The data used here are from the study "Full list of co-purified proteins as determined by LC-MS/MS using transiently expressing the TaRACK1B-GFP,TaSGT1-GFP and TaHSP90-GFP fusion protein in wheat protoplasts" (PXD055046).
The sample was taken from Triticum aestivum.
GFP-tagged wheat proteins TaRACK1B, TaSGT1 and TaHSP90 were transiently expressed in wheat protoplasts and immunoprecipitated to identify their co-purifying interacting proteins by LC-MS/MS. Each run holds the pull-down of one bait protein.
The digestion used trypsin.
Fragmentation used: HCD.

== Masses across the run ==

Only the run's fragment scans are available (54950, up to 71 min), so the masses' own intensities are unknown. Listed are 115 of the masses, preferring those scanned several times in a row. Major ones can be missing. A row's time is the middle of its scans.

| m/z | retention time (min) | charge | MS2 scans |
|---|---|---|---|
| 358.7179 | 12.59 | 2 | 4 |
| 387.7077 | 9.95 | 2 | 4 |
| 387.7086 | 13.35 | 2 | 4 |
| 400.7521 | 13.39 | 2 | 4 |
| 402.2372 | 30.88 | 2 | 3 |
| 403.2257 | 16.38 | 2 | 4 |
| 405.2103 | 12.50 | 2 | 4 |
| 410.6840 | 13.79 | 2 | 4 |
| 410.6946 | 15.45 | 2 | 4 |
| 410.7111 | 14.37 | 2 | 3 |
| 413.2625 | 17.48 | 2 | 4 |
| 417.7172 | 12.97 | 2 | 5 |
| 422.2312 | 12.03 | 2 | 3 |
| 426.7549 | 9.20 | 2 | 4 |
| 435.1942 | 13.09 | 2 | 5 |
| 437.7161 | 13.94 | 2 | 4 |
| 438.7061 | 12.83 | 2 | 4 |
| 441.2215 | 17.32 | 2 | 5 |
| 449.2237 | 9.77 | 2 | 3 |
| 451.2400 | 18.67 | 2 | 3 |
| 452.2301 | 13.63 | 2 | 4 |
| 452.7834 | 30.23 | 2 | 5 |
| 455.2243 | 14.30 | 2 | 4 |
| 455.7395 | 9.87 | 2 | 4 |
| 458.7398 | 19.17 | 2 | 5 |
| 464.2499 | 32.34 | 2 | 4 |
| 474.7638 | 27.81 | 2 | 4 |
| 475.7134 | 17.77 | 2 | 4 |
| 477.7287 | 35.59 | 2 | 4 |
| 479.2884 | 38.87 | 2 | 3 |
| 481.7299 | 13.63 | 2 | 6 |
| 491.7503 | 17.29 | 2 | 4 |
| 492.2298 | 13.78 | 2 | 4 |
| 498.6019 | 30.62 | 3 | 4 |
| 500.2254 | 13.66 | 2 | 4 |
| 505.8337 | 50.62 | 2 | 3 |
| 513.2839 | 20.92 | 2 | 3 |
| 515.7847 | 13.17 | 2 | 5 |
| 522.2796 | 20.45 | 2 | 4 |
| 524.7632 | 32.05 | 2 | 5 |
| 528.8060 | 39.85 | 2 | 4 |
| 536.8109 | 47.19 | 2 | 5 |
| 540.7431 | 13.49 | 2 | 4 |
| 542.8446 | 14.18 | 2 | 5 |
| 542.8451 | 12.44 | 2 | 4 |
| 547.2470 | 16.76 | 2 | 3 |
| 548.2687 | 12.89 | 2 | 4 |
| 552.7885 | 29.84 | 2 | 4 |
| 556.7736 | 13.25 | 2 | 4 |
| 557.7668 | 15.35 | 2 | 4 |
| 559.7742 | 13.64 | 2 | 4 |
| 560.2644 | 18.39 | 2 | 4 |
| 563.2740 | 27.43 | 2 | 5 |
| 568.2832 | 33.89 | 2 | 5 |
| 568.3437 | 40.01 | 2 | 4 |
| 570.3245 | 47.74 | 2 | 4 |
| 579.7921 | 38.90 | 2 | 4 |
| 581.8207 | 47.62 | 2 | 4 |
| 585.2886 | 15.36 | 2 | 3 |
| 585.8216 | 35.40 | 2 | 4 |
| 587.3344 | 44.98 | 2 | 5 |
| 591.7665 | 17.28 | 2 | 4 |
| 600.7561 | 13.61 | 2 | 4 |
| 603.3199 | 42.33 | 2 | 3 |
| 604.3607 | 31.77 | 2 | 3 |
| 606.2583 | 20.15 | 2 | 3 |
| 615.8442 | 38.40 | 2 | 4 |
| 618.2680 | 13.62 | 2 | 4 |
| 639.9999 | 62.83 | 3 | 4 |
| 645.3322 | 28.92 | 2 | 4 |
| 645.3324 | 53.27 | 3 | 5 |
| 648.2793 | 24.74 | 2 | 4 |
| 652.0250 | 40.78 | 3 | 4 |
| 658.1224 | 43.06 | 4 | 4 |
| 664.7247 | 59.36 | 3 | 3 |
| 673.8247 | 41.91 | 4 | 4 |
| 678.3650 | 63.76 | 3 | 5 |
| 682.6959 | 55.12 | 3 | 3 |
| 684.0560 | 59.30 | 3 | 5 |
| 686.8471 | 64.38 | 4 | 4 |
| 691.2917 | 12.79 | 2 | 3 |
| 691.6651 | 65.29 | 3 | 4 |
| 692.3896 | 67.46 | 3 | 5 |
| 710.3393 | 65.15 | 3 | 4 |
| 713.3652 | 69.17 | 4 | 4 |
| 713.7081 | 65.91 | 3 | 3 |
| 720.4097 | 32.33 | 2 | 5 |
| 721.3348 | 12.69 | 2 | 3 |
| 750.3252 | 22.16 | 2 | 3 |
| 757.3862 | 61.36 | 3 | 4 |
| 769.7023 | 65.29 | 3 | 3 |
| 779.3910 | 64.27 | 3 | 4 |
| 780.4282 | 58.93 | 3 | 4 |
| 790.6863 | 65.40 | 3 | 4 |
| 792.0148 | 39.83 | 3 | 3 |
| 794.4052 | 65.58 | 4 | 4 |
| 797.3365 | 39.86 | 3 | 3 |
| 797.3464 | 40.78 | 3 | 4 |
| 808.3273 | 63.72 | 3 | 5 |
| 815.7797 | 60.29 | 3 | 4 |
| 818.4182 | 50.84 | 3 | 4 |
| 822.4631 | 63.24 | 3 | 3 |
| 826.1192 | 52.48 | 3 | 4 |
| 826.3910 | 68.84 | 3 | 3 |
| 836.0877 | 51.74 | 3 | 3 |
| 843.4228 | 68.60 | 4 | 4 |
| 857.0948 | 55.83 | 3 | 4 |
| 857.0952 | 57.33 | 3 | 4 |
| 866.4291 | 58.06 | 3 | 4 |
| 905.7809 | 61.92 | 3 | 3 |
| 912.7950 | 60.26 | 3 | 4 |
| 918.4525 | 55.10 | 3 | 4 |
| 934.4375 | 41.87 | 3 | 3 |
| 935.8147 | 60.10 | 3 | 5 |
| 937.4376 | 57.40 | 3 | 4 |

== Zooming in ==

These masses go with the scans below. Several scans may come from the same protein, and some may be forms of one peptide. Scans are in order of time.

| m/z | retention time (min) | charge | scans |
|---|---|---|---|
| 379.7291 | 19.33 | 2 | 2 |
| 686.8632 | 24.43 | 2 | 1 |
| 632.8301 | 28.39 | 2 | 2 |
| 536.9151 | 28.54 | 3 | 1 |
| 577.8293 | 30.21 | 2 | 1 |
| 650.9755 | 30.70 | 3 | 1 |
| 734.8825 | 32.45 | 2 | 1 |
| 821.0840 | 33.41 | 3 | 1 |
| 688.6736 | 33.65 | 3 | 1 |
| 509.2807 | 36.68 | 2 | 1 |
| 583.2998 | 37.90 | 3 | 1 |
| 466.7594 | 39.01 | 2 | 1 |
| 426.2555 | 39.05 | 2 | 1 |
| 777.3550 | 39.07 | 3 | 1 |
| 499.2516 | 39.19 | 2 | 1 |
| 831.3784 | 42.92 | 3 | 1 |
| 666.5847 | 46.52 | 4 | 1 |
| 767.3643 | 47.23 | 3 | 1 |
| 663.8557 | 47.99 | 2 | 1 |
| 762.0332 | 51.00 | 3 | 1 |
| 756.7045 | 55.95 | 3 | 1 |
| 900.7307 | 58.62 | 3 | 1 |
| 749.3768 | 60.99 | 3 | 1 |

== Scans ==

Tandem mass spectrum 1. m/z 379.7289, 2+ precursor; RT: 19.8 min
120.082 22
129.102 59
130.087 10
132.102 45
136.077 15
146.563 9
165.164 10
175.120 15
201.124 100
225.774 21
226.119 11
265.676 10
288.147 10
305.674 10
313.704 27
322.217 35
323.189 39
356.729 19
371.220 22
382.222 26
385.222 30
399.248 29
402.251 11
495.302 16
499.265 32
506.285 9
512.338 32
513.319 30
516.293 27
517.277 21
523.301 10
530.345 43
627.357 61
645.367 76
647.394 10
Likeliest peptide: unidentified

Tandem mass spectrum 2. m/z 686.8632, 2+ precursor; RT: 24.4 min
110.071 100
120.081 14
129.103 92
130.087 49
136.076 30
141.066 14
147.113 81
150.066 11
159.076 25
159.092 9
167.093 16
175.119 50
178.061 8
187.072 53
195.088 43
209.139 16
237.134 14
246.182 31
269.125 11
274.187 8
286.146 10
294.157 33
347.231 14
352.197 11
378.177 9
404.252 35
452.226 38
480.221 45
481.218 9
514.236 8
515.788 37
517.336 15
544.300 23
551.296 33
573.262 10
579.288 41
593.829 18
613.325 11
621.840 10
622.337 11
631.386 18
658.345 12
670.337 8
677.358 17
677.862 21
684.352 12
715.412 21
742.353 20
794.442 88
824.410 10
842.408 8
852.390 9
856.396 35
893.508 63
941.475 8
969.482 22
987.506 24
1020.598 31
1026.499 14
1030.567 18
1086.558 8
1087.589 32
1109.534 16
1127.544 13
Likeliest peptide: GEVGHVYNIGTVK
P(correct): 0.99
Not ruled out: none found
Assignments: immonium H 110.071 | y1-H2O 129.103 | y1-NH3 130.087 | immonium Y 136.076 | y1 147.113 | a2 159.076 | internal GH-CO 167.093 | b2 187.072 | internal GH 195.088 | internal HV-CO 209.139 | internal HV 237.134 | y2 246.182 | internal VGH 294.157 | y3 347.231 | y4 404.252 | a5 452.226 | b5 480.221 | y9 2+ 515.788 | y5 517.336 | y10 2+ 544.300 | a6 551.296 | b6 579.288 | y11 2+ 593.829 | y6 631.386 | precursor-H2O 2+ 677.862 | b7 742.353 | y7 794.442 | b8 856.396 | y8 893.508 | b9 969.482 | b10 1026.499 | y9 1030.567 | y10 1087.589 | b11-H2O 1109.534 | b11 1127.544

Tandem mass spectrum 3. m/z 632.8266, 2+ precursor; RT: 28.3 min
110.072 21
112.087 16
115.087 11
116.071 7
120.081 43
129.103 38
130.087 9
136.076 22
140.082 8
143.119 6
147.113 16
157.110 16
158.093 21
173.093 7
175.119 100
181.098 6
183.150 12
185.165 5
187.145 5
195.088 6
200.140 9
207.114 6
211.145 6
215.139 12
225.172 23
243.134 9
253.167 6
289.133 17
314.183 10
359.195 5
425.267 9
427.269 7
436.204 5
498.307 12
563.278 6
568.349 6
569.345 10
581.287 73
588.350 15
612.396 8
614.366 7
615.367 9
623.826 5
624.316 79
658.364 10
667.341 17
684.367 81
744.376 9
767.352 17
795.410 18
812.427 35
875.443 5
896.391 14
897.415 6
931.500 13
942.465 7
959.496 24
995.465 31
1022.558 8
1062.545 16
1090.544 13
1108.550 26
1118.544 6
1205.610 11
Likeliest peptide: RIVEADQFMR
P(correct): 0.99
Not ruled out: none found
Assignments: immonium R-NH3 112.087 | immonium F 120.081 | y1-H2O 157.110 | y1-NH3 158.093 | y1 175.119 | b2-NH3 253.167 | y2-NH3 289.133 | y3-NH3 436.204 | b4 498.307 | y4-H2O 563.278 | b5 569.345 | y4 581.287 | precursor-H2O 2+ 623.826 | precursor-NH3 2+ 624.316 | b6-NH3 667.341 | b6 684.367 | y6 767.352 | b7-NH3 795.410 | b7 812.427 | y7 896.391 | a8 931.500 | b8-NH3 942.465 | b8 959.496 | y8 995.465 | a9 1062.545 | b9 1090.544 | y9 1108.550

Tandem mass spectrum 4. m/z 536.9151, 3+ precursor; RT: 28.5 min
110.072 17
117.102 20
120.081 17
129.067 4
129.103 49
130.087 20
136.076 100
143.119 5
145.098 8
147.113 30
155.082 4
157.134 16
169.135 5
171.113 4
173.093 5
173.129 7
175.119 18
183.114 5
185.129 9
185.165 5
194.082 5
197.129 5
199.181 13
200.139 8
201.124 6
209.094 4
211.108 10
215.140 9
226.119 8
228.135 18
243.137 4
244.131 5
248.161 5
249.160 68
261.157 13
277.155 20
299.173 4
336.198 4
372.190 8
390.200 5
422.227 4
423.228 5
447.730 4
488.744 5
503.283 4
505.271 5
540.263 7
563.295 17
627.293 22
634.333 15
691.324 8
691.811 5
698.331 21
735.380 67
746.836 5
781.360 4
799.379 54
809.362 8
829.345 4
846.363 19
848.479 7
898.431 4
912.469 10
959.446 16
Likeliest peptide: VQALEEANNDLENK and a sodium ion in place of a proton (+21.982 Da), position not fixed by the fragments
P(correct): 0.40
Not ruled out: none found
Assignments: y1-H2O 129.103 | y1-NH3 130.087 | y1 147.113 | a2 200.139 | b2-NH3 211.108 | b2 228.135 | y4-H2O 2+ 243.137 | y2-NH3 244.131 | y2 261.157 | b3 299.173 | y3-H2O 372.190 | y3 390.200 | y4 503.283 | y12 2+ 691.324 | y13-NH3 2+ 746.836

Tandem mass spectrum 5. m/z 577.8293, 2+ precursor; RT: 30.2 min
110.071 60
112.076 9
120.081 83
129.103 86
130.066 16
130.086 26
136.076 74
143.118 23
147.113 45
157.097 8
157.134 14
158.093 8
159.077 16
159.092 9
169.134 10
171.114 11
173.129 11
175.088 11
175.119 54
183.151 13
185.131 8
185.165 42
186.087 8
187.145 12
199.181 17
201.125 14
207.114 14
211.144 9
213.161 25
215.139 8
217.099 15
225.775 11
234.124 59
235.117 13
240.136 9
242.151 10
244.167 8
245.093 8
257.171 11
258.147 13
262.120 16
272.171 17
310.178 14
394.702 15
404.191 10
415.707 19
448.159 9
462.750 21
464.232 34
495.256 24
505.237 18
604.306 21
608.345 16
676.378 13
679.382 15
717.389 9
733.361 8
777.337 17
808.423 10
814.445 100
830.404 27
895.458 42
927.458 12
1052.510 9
Likeliest peptide: VLQPIVTGGDR
P(correct): 0.98
Not ruled out: none found
Assignments: y1-NH3 158.093 | y1 175.119 | a2 185.165 | b2 213.161 | internal VTG-H2O 240.136 | internal VTG 258.147 | y4 404.191 | y9-H2O 2+ 462.750 | y5 505.237 | y6 604.306 | y7 717.389 | y8 814.445

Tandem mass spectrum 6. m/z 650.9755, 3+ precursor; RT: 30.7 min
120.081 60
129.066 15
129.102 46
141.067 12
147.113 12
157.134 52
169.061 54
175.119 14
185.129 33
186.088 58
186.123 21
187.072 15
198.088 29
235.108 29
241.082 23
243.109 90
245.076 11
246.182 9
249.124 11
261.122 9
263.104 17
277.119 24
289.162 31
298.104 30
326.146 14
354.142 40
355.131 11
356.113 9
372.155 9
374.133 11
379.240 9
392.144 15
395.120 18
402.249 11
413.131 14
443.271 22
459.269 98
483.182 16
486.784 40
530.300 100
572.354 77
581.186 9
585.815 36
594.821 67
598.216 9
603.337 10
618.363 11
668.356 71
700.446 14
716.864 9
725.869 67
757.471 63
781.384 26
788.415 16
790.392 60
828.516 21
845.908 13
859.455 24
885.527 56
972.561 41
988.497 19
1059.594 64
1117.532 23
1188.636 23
Likeliest peptide: EGGQEDFESSGAGKIGLGGR
P(correct): 0.99
Not ruled out: none found
Assignments: immonium F 120.081 | internal GA 129.066 | b2-H2O 169.061 | y1 175.119 | internal GQ 186.088 | internal GK 186.123 | b2 187.072 | internal DF-CO 235.108 | internal GGQ 243.109 | internal ED 245.076 | internal FE-CO 249.124 | internal DF 263.104 | internal FE 277.119 | y3 289.162 | b4-H2O 354.142 | b4 372.155 | internal EDF-H2O 374.133 | y8 2+ 379.240 | internal EDF 392.144 | y4 402.249 | y10 2+ 443.271 | y5 459.269 | b5-H2O 483.182 | y11 2+ 486.784 | y12 2+ 530.300 | y6 572.354 | y13-H2O 2+ 585.815 | y13 2+ 594.821 | b6-H2O 598.216 | y14 2+ 668.356 | y7 700.446 | y15-H2O 2+ 716.864 | y15 2+ 725.869 | y8 757.471 | y16-H2O 2+ 781.384 | y16 2+ 790.392 | y17-NH3 2+ 845.908 | y10 885.527 | y11 972.561 | y12 1059.594 | y13 1188.636

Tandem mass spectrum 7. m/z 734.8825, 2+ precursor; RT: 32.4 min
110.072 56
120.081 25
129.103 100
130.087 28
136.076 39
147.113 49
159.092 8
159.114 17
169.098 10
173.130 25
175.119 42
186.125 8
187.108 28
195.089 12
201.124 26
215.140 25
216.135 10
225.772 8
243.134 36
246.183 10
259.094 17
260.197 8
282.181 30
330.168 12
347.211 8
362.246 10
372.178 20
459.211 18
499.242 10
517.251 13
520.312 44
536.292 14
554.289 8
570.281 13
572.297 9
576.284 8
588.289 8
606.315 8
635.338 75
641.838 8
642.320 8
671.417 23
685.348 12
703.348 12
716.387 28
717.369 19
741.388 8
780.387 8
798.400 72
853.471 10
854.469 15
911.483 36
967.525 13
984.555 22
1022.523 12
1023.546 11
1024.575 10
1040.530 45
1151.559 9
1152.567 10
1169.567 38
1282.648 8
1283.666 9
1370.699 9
Likeliest peptide: VSLEELYN[Deamidated]GTSKK
P(correct): 0.99
Not ruled out: none found
Assignments: y1-H2O 129.103 | y1-NH3 130.087 | immonium Y 136.076 | y1 147.113 | a2 159.114 | b2-H2O 169.098 | internal SL-CO 173.130 | b2 187.108 | internal SL 201.124 | internal LE-CO 215.140 | internal SK 216.135 | internal LE 243.134 | internal EE 259.094 | b3-H2O 282.181 | internal SLE 330.168 | y3 362.246 | internal LEE 372.178 | internal SLEE 459.211 | y5 520.312 | y10-H2O 2+ 576.284 | y6 635.338 | y11 2+ 641.838 | y12 2+ 685.348 | y7-H2O 780.387 | y7 798.400 | y8 911.483 | y9-H2O 1022.523 | y9 1040.530 | y10-H2O 1151.559 | y10-H2O isotope 1152.567 | y10 1169.567 | y11 1282.648

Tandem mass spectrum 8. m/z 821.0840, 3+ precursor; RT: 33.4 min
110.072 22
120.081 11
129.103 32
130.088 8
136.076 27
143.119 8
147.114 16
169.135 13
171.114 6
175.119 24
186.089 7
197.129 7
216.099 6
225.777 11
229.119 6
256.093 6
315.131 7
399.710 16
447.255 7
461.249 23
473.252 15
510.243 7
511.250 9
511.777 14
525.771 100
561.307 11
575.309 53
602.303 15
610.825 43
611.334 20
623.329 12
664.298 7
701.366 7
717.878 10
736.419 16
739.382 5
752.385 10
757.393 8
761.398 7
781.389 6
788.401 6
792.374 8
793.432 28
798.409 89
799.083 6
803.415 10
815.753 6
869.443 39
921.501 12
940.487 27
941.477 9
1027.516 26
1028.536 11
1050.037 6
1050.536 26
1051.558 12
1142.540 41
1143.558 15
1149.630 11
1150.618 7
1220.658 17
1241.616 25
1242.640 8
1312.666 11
Likeliest peptide: RSHEILGQEVAVDSAAPVEGGPSR
P(correct): 0.99
Not ruled out: none found
Assignments: immonium H 110.072 | internal LG-CO 143.119 | internal PV-CO 169.135 | internal LG 171.114 | y1 175.119 | internal GQ 186.089 | internal PV 197.129 | internal EV 229.119 | internal GQE 315.131 | y8 2+ 399.710 | b8 2+ 461.249 | y5 473.252 | b4 510.243 | b9 2+ 525.771 | b10 2+ 575.309 | b11-NH3 2+ 602.303 | b11 2+ 610.825 | b5 623.329 | y7 701.366 | b13 2+ 717.878 | b6 736.419 | b14-H2O 2+ 752.385 | b14 2+ 761.398 | y8-NH3 781.389 | b15-NH3 2+ 788.401 | b7 793.432 | y8 798.409 | y9 869.443 | b8 921.501 | y10 940.487 | y11 1027.516 | b9 1050.536 | y12 1142.540 | b11 1220.658 | y13 1241.616 | y14 1312.666

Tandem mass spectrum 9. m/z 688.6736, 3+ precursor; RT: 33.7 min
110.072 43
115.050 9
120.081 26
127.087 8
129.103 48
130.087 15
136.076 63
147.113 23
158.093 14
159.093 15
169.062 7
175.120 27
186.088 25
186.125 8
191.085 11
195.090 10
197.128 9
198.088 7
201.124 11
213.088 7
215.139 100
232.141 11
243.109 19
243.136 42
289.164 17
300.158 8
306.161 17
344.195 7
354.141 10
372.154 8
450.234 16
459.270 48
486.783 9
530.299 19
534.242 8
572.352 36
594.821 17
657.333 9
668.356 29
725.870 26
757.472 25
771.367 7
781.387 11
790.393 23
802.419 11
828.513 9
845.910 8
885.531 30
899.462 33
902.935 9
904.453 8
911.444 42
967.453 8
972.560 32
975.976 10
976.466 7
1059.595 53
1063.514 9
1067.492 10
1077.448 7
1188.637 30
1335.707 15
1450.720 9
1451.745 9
Relative to scan 6, this peptide measures about 113.09 Da heavier. The peaks in common include scan 6's y11 2+, y12, y12 2+, y13, y13 2+, y14 2+, y15 2+ and y16 2+. Shifted by that mass: that scan's b2 to 300.158 (b3 here).
Likeliest peptide: LEGGQEDFESSGAGKIGLGGR
P(correct): 0.99
Not ruled out: none found
Assignments: internal GG 115.050 | immonium F 120.081 | y1-NH3 158.093 | y1 175.120 | internal GQ 186.088 | internal GK 186.125 | a2 215.139 | y2 232.141 | internal GGQ 243.109 | b2 243.136 | y3 289.164 | b3 300.158 | internal EGGQ 372.154 | y5 459.270 | y11 2+ 486.783 | y12 2+ 530.299 | y6 572.352 | y13 2+ 594.821 | y14 2+ 668.356 | y15 2+ 725.870 | y8 757.472 | y16-H2O 2+ 781.387 | y16 2+ 790.393 | y9 828.513 | y17-NH3 2+ 845.910 | y10 885.531 | y19-NH3 2+ 902.935 | y19 2+ 911.444 | y20-NH3 2+ 967.453 | y11 972.560 | y20 2+ 975.976 | y12 1059.595 | y13 1188.637 | y14 1335.707 | y15 1450.720

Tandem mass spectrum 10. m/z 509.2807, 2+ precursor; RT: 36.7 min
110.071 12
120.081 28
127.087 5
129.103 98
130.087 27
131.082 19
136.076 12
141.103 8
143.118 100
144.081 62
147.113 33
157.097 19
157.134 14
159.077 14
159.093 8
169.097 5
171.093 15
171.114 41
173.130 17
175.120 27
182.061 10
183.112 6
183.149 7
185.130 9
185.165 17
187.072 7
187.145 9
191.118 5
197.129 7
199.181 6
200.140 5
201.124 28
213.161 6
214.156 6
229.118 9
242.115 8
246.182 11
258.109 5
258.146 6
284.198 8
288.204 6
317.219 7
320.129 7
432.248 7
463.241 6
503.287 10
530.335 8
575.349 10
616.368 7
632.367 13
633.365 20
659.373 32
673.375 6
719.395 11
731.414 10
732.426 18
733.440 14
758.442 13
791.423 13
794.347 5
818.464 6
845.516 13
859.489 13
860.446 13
Likeliest peptide: SATVEELLR
P(correct): 0.90
Not ruled out: none found
Assignments: a2 131.082 | b2 159.077 | y1 175.120 | b3-H2O 242.115 | y2 288.204 | y4 530.335 | y5 659.373 | y6 758.442 | y7 859.489

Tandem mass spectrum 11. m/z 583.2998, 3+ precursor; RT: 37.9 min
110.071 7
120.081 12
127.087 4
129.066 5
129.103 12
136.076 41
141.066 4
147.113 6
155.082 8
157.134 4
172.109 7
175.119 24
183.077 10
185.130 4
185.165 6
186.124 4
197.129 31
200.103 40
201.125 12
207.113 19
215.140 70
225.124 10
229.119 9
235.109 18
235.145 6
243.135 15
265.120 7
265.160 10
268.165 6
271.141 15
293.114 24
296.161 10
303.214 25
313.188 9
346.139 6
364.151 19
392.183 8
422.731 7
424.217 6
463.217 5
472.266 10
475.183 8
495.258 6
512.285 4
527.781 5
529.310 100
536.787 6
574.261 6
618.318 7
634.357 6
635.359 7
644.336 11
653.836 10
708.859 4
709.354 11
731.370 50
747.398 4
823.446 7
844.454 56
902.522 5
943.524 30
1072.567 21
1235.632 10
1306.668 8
Likeliest peptide: ELAQAYEVLSDPEKR
P(correct): 0.99
Not ruled out: none found
Assignments: immonium Y 136.076 | internal LA-CO 157.134 | internal AQ-CO 172.109 | y1 175.119 | internal LA 185.130 | internal AQ 200.103 | internal LS 201.125 | internal AY-CO 207.113 | a2 215.140 | b2-H2O 225.124 | internal EV 229.119 | internal AY 235.109 | b2 243.135 | internal YE-CO 265.120 | y4 2+ 265.160 | internal AQA 271.141 | internal YE 293.114 | b3-H2O 296.161 | y2 303.214 | internal LAQ 313.188 | internal AYE-H2O 346.139 | internal AYE 364.151 | internal YEV 392.183 | y7 2+ 422.731 | b4-H2O 424.217 | internal AYEV 463.217 | y8 2+ 472.266 | b5-H2O 495.258 | y4-NH3 512.285 | y9-H2O 2+ 527.781 | y4 529.310 | y9 2+ 536.787 | y10 2+ 618.318 | y5 644.336 | y11 2+ 653.836 | y12-H2O 2+ 708.859 | y12-NH3 2+ 709.354 | y6 731.370 | y7 844.454 | y8 943.524 | y9 1072.567 | y10 1235.632 | y11 1306.668

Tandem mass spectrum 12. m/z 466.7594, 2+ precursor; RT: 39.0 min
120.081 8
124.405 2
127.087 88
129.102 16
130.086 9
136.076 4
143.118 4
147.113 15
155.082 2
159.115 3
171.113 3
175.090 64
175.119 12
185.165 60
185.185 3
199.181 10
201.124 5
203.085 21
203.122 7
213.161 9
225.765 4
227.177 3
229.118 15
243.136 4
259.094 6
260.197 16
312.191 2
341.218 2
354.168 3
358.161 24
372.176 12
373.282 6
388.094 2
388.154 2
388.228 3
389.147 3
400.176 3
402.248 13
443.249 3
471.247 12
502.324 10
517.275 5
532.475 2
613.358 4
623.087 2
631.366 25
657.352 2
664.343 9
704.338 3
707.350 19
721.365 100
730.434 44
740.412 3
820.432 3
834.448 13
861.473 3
Likeliest peptide: AMVEELLK
P(correct): 0.99
Not ruled out: none found
Assignments: y1-H2O 129.102 | y1-NH3 130.086 | y1 147.113 | a2 175.090 | b2 203.085 | y2 260.197 | internal EEL-H2O 354.168 | internal VEE 358.161 | internal EEL 372.176 | y3 373.282 | internal VEEL 471.247 | y4 502.324 | y5-H2O 613.358 | y5 631.366 | y6 730.434 | y7 861.473

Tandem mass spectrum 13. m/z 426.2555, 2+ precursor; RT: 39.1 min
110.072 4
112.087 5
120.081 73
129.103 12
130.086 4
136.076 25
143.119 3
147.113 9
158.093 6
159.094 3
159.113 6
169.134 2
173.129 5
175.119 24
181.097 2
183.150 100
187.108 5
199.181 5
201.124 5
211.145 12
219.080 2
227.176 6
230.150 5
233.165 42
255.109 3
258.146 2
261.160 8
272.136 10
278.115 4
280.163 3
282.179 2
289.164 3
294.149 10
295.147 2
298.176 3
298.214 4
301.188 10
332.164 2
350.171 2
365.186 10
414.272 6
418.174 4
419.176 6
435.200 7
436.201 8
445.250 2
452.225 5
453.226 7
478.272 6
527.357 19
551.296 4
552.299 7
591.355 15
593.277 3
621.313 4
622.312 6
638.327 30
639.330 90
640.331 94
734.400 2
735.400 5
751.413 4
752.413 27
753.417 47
Likeliest peptide: FILLAM[Oxidation]K
P(correct): 0.75
Not ruled out: FIILAM[Oxidation]K (0.20)
Leucine and isoleucine cannot be told apart here.
Assignments for the first candidate: immonium F 120.081 | y1-H2O 129.103 | y1-NH3 130.086 | y1 147.113 | y2-CH4SO 230.150 | a2 233.165 | b2 261.160 | y2 294.149 | internal LLA 298.214 | y3-CH4SO 301.188 | internal LAM[Oxidation] 332.164 | y3 365.186 | y4-CH4SO 414.272 | internal LLAM[Oxidation] 445.250 | y4 478.272 | y5-CH4SO 527.357 | y5 591.355

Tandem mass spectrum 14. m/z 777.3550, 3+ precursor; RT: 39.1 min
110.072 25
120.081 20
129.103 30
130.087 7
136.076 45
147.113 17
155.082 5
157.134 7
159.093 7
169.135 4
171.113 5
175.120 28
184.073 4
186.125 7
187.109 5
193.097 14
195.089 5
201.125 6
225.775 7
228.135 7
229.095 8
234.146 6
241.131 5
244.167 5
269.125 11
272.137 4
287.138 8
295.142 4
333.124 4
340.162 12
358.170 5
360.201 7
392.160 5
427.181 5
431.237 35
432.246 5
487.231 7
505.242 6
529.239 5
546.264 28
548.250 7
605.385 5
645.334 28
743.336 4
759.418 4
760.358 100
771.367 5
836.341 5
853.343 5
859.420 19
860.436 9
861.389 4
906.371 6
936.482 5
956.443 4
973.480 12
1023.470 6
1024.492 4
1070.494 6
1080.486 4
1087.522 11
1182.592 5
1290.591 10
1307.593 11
Likeliest peptide: AGGTAFSNM[Oxidation]AVGYNNVDVDAANR
P(correct): 0.99
Not ruled out: none found
Assignments: immonium F 120.081 | immonium Y 136.076 | internal AV 171.113 | y1 175.120 | internal AVG 228.135 | internal NN 229.095 | b4-H2O 269.125 | y2-NH3 272.137 | b4 287.138 | internal NM[Oxidation]A 333.124 | b5-H2O 340.162 | b5 358.170 | y3 360.201 | internal YNN 392.160 | y4 431.237 | y9 2+ 487.231 | b6 505.242 | y5-NH3 529.239 | y5 546.264 | y6 645.334 | y7-NH3 743.336 | y7 760.358 | b9 853.343 | y8 859.420 | y16-NH3 2+ 861.389 | b10-H2O 906.371 | y9-NH3 956.443 | y9 973.480 | b11 1023.470 | y10-NH3 1070.494 | b12 1080.486 | y10 1087.522 | y12-NH3 1290.591 | y12 1307.593

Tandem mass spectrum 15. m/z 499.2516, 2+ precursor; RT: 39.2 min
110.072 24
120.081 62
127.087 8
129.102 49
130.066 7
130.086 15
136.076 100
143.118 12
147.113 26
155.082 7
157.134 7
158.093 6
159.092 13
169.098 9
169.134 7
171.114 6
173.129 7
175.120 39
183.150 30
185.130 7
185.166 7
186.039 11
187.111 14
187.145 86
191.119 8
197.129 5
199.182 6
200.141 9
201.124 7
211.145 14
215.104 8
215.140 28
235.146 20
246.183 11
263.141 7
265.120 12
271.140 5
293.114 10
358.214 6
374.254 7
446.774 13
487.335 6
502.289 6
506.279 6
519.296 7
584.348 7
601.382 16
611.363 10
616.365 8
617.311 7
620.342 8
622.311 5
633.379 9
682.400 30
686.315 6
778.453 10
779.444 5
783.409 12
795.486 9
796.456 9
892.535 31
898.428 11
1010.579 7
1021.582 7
Likeliest peptide: VDYTSWVK
P(correct): 0.99
Not ruled out: none found
Assignments: y1-H2O 129.102 | y1-NH3 130.086 | immonium Y 136.076 | y1 147.113 | immonium W 159.092 | a2 187.111 | b2 215.104 | y2 246.183 | y4 519.296 | y5 620.342 | y6 783.409 | y7 898.428

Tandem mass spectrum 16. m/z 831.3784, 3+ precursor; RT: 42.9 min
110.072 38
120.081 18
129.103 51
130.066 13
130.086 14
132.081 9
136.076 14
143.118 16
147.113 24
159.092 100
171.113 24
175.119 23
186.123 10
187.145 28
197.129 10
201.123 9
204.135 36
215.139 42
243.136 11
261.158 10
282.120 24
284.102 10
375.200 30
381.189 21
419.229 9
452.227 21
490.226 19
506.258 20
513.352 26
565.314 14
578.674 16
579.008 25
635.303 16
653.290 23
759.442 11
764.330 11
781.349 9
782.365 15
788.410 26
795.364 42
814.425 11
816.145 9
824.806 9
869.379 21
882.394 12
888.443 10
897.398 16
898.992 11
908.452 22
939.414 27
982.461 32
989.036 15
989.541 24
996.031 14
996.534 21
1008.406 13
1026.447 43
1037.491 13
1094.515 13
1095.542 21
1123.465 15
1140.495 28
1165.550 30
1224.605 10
Likeliest peptide: EIET[Dehydrated]YHNLLEGGQEDFESSGAGK
P(correct): 0.55
Not ruled out: EIE[Dehydrated]TYHNLLEGGQEDFESSGAGK (0.25)
These differ only in where the modification sits.
Assignments for the first candidate: immonium H 110.072 | immonium F 120.081 | y1-H2O 129.103 | y1-NH3 130.086 | immonium Y 136.076 | y1 147.113 | y2-H2O 186.123 | y2 204.135 | a2 215.139 | b2 243.136 | y5 419.229 | y6 506.258 | y7 635.303 | y8 782.365 | b7 869.379 | y9 897.398 | b8 982.461 | y10 1026.447 | b9 1095.542 | b10 1224.605

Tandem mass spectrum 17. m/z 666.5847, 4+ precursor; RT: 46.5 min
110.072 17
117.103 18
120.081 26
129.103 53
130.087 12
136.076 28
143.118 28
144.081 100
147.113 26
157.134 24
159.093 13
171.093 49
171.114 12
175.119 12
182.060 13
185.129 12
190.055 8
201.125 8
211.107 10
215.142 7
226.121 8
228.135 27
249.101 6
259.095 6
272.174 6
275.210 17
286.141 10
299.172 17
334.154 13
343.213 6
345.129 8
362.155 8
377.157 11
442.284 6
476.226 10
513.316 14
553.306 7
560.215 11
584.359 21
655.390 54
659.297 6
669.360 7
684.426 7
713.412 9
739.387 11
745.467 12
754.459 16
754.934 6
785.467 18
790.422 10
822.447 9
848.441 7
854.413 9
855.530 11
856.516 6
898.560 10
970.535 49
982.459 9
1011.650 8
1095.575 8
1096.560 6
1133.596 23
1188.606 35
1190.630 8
Likeliest peptide: VQALEEANNDLENKIQDWYDKK
P(correct): 0.90
Not ruled out: none found
Assignments: y1-H2O 129.103 | y1-NH3 130.087 | immonium Y 136.076 | y1 147.113 | immonium W 159.093 | b2-NH3 211.107 | b2 228.135 | y2 275.210 | b3 299.172 | y4 553.306 | y10 2+ 669.360 | y5 739.387 | y12 2+ 790.422 | y6 854.413 | y7 982.459 | y8 1095.575

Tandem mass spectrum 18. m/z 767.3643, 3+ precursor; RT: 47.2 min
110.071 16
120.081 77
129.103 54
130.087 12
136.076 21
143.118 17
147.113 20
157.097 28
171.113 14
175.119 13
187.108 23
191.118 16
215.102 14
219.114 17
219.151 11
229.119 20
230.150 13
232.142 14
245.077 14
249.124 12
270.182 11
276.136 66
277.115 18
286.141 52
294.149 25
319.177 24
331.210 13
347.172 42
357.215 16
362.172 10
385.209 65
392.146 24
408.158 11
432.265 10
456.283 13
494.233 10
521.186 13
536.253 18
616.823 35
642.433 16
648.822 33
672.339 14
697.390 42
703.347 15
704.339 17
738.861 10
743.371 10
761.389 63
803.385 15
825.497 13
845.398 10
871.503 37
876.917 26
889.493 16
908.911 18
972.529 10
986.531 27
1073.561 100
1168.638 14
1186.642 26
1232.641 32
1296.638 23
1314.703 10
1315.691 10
Likeliest peptide: VGLDVFEDEPYM[Oxidation]KPGLAEM[Oxidation]K
P(correct): 0.99
Not ruled out: none found
Assignments: immonium F 120.081 | a2 129.103 | y1-NH3 130.087 | immonium Y 136.076 | y1 147.113 | b2 157.097 | y2-CH4SO 230.150 | b3 270.182 | internal GLD 286.141 | y2 294.149 | a4 357.215 | internal DVF 362.172 | b4 385.209 | internal FED 392.146 | internal PYM[Oxidation] 408.158 | y4 494.233 | internal FEDE 521.186 | internal PYM[Oxidation]K 536.253 | y11-CH4SO 2+ 616.823 | y11 2+ 648.822 | y7-CH4SO 697.390 | y12-H2O 2+ 704.339 | y7-H2O 743.371 | y7 761.389 | y15-CH4SO 2+ 876.917 | y15 2+ 908.911 | y11-CH4SO 1232.641 | y11 1296.638
Further peaks fit a co-eluting peptide: FAGAISDGGDIVVVGR/2 at m/z 766.91, with y1 175.119 | b2 219.114 | y2 232.142 | b3 276.136 | y3 331.210 | b4 347.172 | y6 642.433 | y9 871.503 | y10 986.531 | y11 1073.561 | y12 1186.642 | y14 1314.703

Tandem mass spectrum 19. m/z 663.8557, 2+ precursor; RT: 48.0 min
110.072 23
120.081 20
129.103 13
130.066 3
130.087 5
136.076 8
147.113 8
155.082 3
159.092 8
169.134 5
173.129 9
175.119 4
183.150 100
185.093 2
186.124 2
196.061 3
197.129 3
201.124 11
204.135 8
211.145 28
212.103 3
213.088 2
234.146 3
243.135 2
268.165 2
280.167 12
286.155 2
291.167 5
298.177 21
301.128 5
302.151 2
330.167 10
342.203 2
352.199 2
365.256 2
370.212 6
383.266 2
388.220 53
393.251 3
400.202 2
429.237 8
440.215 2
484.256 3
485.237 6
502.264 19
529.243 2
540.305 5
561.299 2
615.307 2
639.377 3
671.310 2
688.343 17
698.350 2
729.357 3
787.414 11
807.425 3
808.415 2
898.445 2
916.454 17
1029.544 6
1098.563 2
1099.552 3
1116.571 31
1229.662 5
Likeliest peptide: PISIEVWNPSGK
P(correct): 0.99
Not ruled out: none found
Assignments: y1-H2O 129.103 | y1-NH3 130.087 | y1 147.113 | immonium W 159.092 | internal IS-CO 173.129 | a2 183.150 | internal PS 185.093 | y2-H2O 186.124 | internal IS 201.124 | y2 204.135 | b2 211.145 | internal NP 212.103 | internal IE 243.135 | b3-H2O 280.167 | internal VW 286.155 | y3 291.167 | b3 298.177 | internal WN 301.128 | internal SIE 330.167 | internal IEV 342.203 | y4-H2O 370.212 | y4 388.220 | b4-H2O 393.251 | internal VWN 400.202 | internal SIEV 429.237 | y5-H2O 484.256 | y5-NH3 485.237 | y5 502.264 | internal EVWN 529.243 | b5 540.305 | b6 639.377 | y6 688.343 | y7 787.414 | y8-H2O 898.445 | y8 916.454 | y9 1029.544 | y10-H2O 1098.563 | y10-NH3 1099.552 | y10 1116.571 | y11 1229.662

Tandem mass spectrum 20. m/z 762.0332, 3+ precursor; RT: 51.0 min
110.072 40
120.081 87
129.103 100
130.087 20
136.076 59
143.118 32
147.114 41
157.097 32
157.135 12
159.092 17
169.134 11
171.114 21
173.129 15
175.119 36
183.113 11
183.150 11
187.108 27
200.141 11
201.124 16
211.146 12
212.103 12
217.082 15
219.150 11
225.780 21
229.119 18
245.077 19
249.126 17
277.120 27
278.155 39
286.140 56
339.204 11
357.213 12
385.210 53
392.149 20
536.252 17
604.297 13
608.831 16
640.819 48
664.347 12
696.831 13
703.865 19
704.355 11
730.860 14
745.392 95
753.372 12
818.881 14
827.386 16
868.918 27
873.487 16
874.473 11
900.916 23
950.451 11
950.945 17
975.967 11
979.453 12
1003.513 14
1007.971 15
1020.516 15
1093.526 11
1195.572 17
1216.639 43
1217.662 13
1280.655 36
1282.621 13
Against scan 18, this peptide measures about 15.99 Da lighter. Shared peaks include scan 18's b2, b4 and y1. Shifted by that mass, divided by the ion's charge: scan 18's y2 to 278.155, y7 to 745.392, y11 to 1280.655, y11 2+ to 640.819, y15 2+ to 900.916.
Likeliest peptide: VGLDVFEDEPYM[Oxidation]KPGLAEMK
P(correct): 0.99
Not ruled out: none found
Assignments: immonium F 120.081 | a2 129.103 | y1-NH3 130.087 | immonium Y 136.076 | internal GL-CO 143.118 | y1 147.114 | b2 157.097 | internal GL 171.114 | internal LD-CO 201.124 | internal ED-CO 217.082 | internal LD 229.119 | internal ED 245.077 | internal FE-CO 249.126 | internal FE 277.120 | y2 278.155 | internal GLD 286.140 | internal PGLA 339.204 | a4 357.213 | b4 385.210 | internal FED 392.149 | internal PYM[Oxidation]K 536.252 | y11 2+ 640.819 | y12-NH3 2+ 696.831 | y7 745.392 | b14 2+ 818.881 | y14 2+ 827.386 | y15-CH4SO 2+ 868.918 | y8 873.487 | y15 2+ 900.916 | y16 2+ 950.451 | y16 2+ isotope 950.945 | y17-CH4SO 2+ 975.967 | y9-NH3 1003.513 | y17 2+ 1007.971 | y9 1020.516 | y11-CH4SO 1216.639 | y11 1280.655

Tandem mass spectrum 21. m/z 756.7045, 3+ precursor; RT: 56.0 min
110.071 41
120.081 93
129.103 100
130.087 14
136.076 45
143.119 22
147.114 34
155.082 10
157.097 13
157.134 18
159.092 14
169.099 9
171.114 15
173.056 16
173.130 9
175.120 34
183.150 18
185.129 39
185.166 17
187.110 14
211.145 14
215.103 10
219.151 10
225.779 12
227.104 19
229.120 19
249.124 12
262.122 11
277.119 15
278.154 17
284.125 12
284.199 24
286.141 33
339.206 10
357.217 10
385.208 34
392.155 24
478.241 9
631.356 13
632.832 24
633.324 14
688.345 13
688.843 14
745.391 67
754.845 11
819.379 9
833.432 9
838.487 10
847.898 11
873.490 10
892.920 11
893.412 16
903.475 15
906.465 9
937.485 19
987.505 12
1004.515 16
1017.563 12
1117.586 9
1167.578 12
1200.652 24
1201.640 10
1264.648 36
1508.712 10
Relative to scan 20, this peptide measures about 15.99 Da lighter. Shared peaks include that scan's b2, b4, y1, y2, y7 and y8. Shifted by that mass, divided by the ion's charge: that scan's y9 to 1004.515, y11 to 1264.648, y11 2+ to 632.832, y14 2+ to 819.379, y15 2+ to 892.920.
Likeliest peptide: VGLDVFEDEPYMKPGLAEMK
P(correct): 0.99
Not ruled out: none found
Assignments: immonium F 120.081 | a2 129.103 | y1-NH3 130.087 | immonium Y 136.076 | internal GL-CO 143.119 | y1 147.114 | internal PG 155.082 | b2 157.097 | internal LA-CO 157.134 | internal GL 171.114 | internal LA 185.129 | internal DV-CO 187.110 | internal DV 215.103 | internal EP 227.104 | internal LD 229.120 | internal FE-CO 249.124 | internal FE 277.119 | y2 278.154 | internal GLD 286.141 | internal PGLA 339.206 | a4 357.217 | b4 385.208 | y4 478.241 | b6 631.356 | y11 2+ 632.832 | y12-H2O 2+ 688.345 | y12-NH3 2+ 688.843 | y7 745.391 | y13 2+ 754.845 | y14 2+ 819.379 | y8 873.490 | y15 2+ 892.920 | y9-NH3 987.505 | y9 1004.515 | y10 1167.578 | y11 1264.648 | y13 1508.712

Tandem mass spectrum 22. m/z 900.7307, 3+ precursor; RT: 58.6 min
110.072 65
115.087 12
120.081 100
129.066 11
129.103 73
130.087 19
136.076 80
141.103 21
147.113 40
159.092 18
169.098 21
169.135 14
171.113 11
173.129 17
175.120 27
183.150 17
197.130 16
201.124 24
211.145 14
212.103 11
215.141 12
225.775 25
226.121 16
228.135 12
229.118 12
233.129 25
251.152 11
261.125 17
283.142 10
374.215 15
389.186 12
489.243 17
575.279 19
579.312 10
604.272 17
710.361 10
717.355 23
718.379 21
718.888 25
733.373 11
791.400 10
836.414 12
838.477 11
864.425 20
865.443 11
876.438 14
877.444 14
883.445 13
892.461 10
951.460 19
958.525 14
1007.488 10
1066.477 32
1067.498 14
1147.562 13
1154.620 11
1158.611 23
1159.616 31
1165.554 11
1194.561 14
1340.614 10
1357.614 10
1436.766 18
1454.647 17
Likeliest peptide: IGM[Oxidation]AFDVM[Oxidation]GYEPYQDSFLDDQAR
P(correct): 0.90
Not ruled out: none found
Assignments: immonium F 120.081 | immonium Y 136.076 | b2 171.113 | y1 175.120 | y3 374.215 | b4 389.186 | y4 489.243 | y5 604.272 | y6 717.355 | y7 864.425 | y8 951.460 | y9 1066.477 | y10 1194.561 | y11 1357.614 | y12 1454.647

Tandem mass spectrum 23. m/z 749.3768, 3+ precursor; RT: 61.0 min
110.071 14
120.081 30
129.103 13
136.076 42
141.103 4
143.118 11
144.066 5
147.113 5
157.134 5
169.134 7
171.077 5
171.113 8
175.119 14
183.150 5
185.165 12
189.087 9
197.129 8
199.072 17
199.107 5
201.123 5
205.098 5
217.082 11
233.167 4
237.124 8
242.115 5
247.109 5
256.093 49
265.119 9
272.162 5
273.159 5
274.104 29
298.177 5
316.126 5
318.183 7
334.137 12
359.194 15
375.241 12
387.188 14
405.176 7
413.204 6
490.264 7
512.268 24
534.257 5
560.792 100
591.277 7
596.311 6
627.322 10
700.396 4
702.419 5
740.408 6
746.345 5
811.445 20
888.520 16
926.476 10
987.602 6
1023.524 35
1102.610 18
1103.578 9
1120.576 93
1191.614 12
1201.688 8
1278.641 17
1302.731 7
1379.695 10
Likeliest peptide: DTGLFGIYTSAPPDALHDLSR
P(correct): 0.99
Not ruled out: none found
Assignments: immonium H 110.071 | immonium F 120.081 | immonium Y 136.076 | internal GL-CO 143.118 | internal GL 171.113 | y1 175.119 | a2 189.087 | b2-H2O 199.072 | internal LS 201.123 | internal FG 205.098 | b2 217.082 | y4-NH3 2+ 237.124 | internal YT-H2O 247.109 | b3-H2O 256.093 | internal YT 265.119 | internal TGL 272.162 | b3 274.104 | internal GLF 318.183 | a4 359.194 | b4 387.188 | y4 490.264 | y9 2+ 512.268 | b5 534.257 | y10 2+ 560.792 | b6 591.277 | y11 2+ 596.311 | y5 627.322 | y6 740.408 | y7 811.445 | y8 926.476 | y9 1023.524 | y10 1120.576 | y11 1191.614 | y12 1278.641 | y13 1379.695
Further peaks fit a co-eluting peptide: VPTVDVSVVDLTVR/2 at m/z 749.93, with b2 197.129 | b3 298.177 | y6 702.419 | y8 888.520 | y10 1102.610 | y11 1201.688 | y12 1302.731

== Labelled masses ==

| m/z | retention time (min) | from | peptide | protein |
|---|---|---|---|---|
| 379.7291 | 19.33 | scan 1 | unknown | - |
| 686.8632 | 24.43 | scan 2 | GEVGHVYNIGTVK | UDP-glucose 4,6-dehydratase (A0A3B6JIP8) |
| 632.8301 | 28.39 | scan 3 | RIVEADQFMR | glycerate dehydrogenase (A0A341WSR4) |
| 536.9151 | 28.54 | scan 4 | VQALEEANNDLENK and a sodium ion in place of a proton (+21.982 Da), position not fixed by the fragments (only a guess) | KRT9 of Homo sapiens (or a close relative), a contaminant, if the peptide is right |
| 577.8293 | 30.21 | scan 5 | VLQPIVTGGDR | Fe2OG dioxygenase domain-containing protein (A0A3B6RCP2) |
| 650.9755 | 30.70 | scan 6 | EGGQEDFESSGAGKIGLGGR | KRT9 of Homo sapiens (or a close relative), a contaminant |
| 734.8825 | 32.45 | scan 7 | VSLEELYN[Deamidated]GTSKK | Uncharacterized protein (A0A9R1HM47) |
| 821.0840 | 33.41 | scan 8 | RSHEILGQEVAVDSAAPVEGGPSR | RRM domain-containing protein (A0A3B5YY89) |
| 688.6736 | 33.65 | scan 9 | LEGGQEDFESSGAGKIGLGGR | KRT9 of Homo sapiens (or a close relative), a contaminant |
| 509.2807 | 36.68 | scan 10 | SATVEELLR | Fe2OG dioxygenase domain-containing protein (A0A3B6RCP2) |
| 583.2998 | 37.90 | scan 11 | ELAQAYEVLSDPEKR | Uncharacterized protein (A0A9R1HM47) |
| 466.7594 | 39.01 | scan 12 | AMVEELLK | UDP-glucose 4,6-dehydratase (A0A3B6JIP8) |
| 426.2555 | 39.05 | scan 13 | FILLAM[Oxidation]K (I or L uncertain) | UDP-glucose 4,6-dehydratase (A0A3B6JIP8) |
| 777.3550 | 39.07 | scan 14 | AGGTAFSNM[Oxidation]AVGYNNVDVDAANR | glycerate dehydrogenase (A0A341WSR4) |
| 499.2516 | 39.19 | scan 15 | VDYTSWVK | Phytocyanin domain-containing protein (A0A9R1EEM9) |
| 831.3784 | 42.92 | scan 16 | EIET[Dehydrated]YHNLLEGGQEDFESSGAGK (uncertain) | KRT9 of Homo sapiens (or a close relative), a contaminant, if the peptide is right |
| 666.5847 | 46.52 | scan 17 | VQALEEANNDLENKIQDWYDKK | KRT9 of Homo sapiens (or a close relative), a contaminant |
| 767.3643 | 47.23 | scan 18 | VGLDVFEDEPYM[Oxidation]KPGLAEM[Oxidation]K | glycerate dehydrogenase (A0A341WSR4) |
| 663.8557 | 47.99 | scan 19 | PISIEVWNPSGK | glycerate dehydrogenase (A0A341WSR4) |
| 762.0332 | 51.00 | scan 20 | VGLDVFEDEPYM[Oxidation]KPGLAEMK | glycerate dehydrogenase (A0A341WSR4) |
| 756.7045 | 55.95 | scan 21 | VGLDVFEDEPYMKPGLAEMK | glycerate dehydrogenase (A0A341WSR4) |
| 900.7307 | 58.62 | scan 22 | IGM[Oxidation]AFDVM[Oxidation]GYEPYQDSFLDDQAR | GLU1C (or a close relative) |
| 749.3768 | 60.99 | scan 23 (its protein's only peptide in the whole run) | DTGLFGIYTSAPPDALHDLSR | Mitochondrial processing peptidase beta subunit (A0A9R1FKJ0) (rests on one peptide) |

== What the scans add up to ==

- Scans 2, 12 and 13: 3 peptides of UDP-glucose 4,6-dehydratase (A0A3B6JIP8). These scans cover residues 210-216, 249-261 and 531-538 of its 682 residues.
- Scans 3, 14, 18, 19, 20 and 21: 4 peptides of glycerate dehydrogenase (LOC123135337, A0A341WSR4). These scans cover residues 4-15, 85-107, 137-146 and 294-313 of its 386 residues.
- Scans 5 and 10: 2 peptides of Fe2OG dioxygenase domain-containing protein (LOC123150569, A0A3B6RCP2). These scans cover residues 334-344 and 349-357 of its 375 residues.
- Scans 6, 9 and 17: 3 peptides of Keratin, type I cytoskeletal 9 (KRT9, P35527, Homo sapiens), a common contaminant. These scans cover residues 171-192 and 458-478 of its 623 residues. Scans 4 and 16 may belong here too.
- Scans 7 and 11: 2 peptides of Uncharacterized protein (CFC21_073860, A0A9R1HM47). These scans cover residues 54-68 and 129-141 of its 421 residues.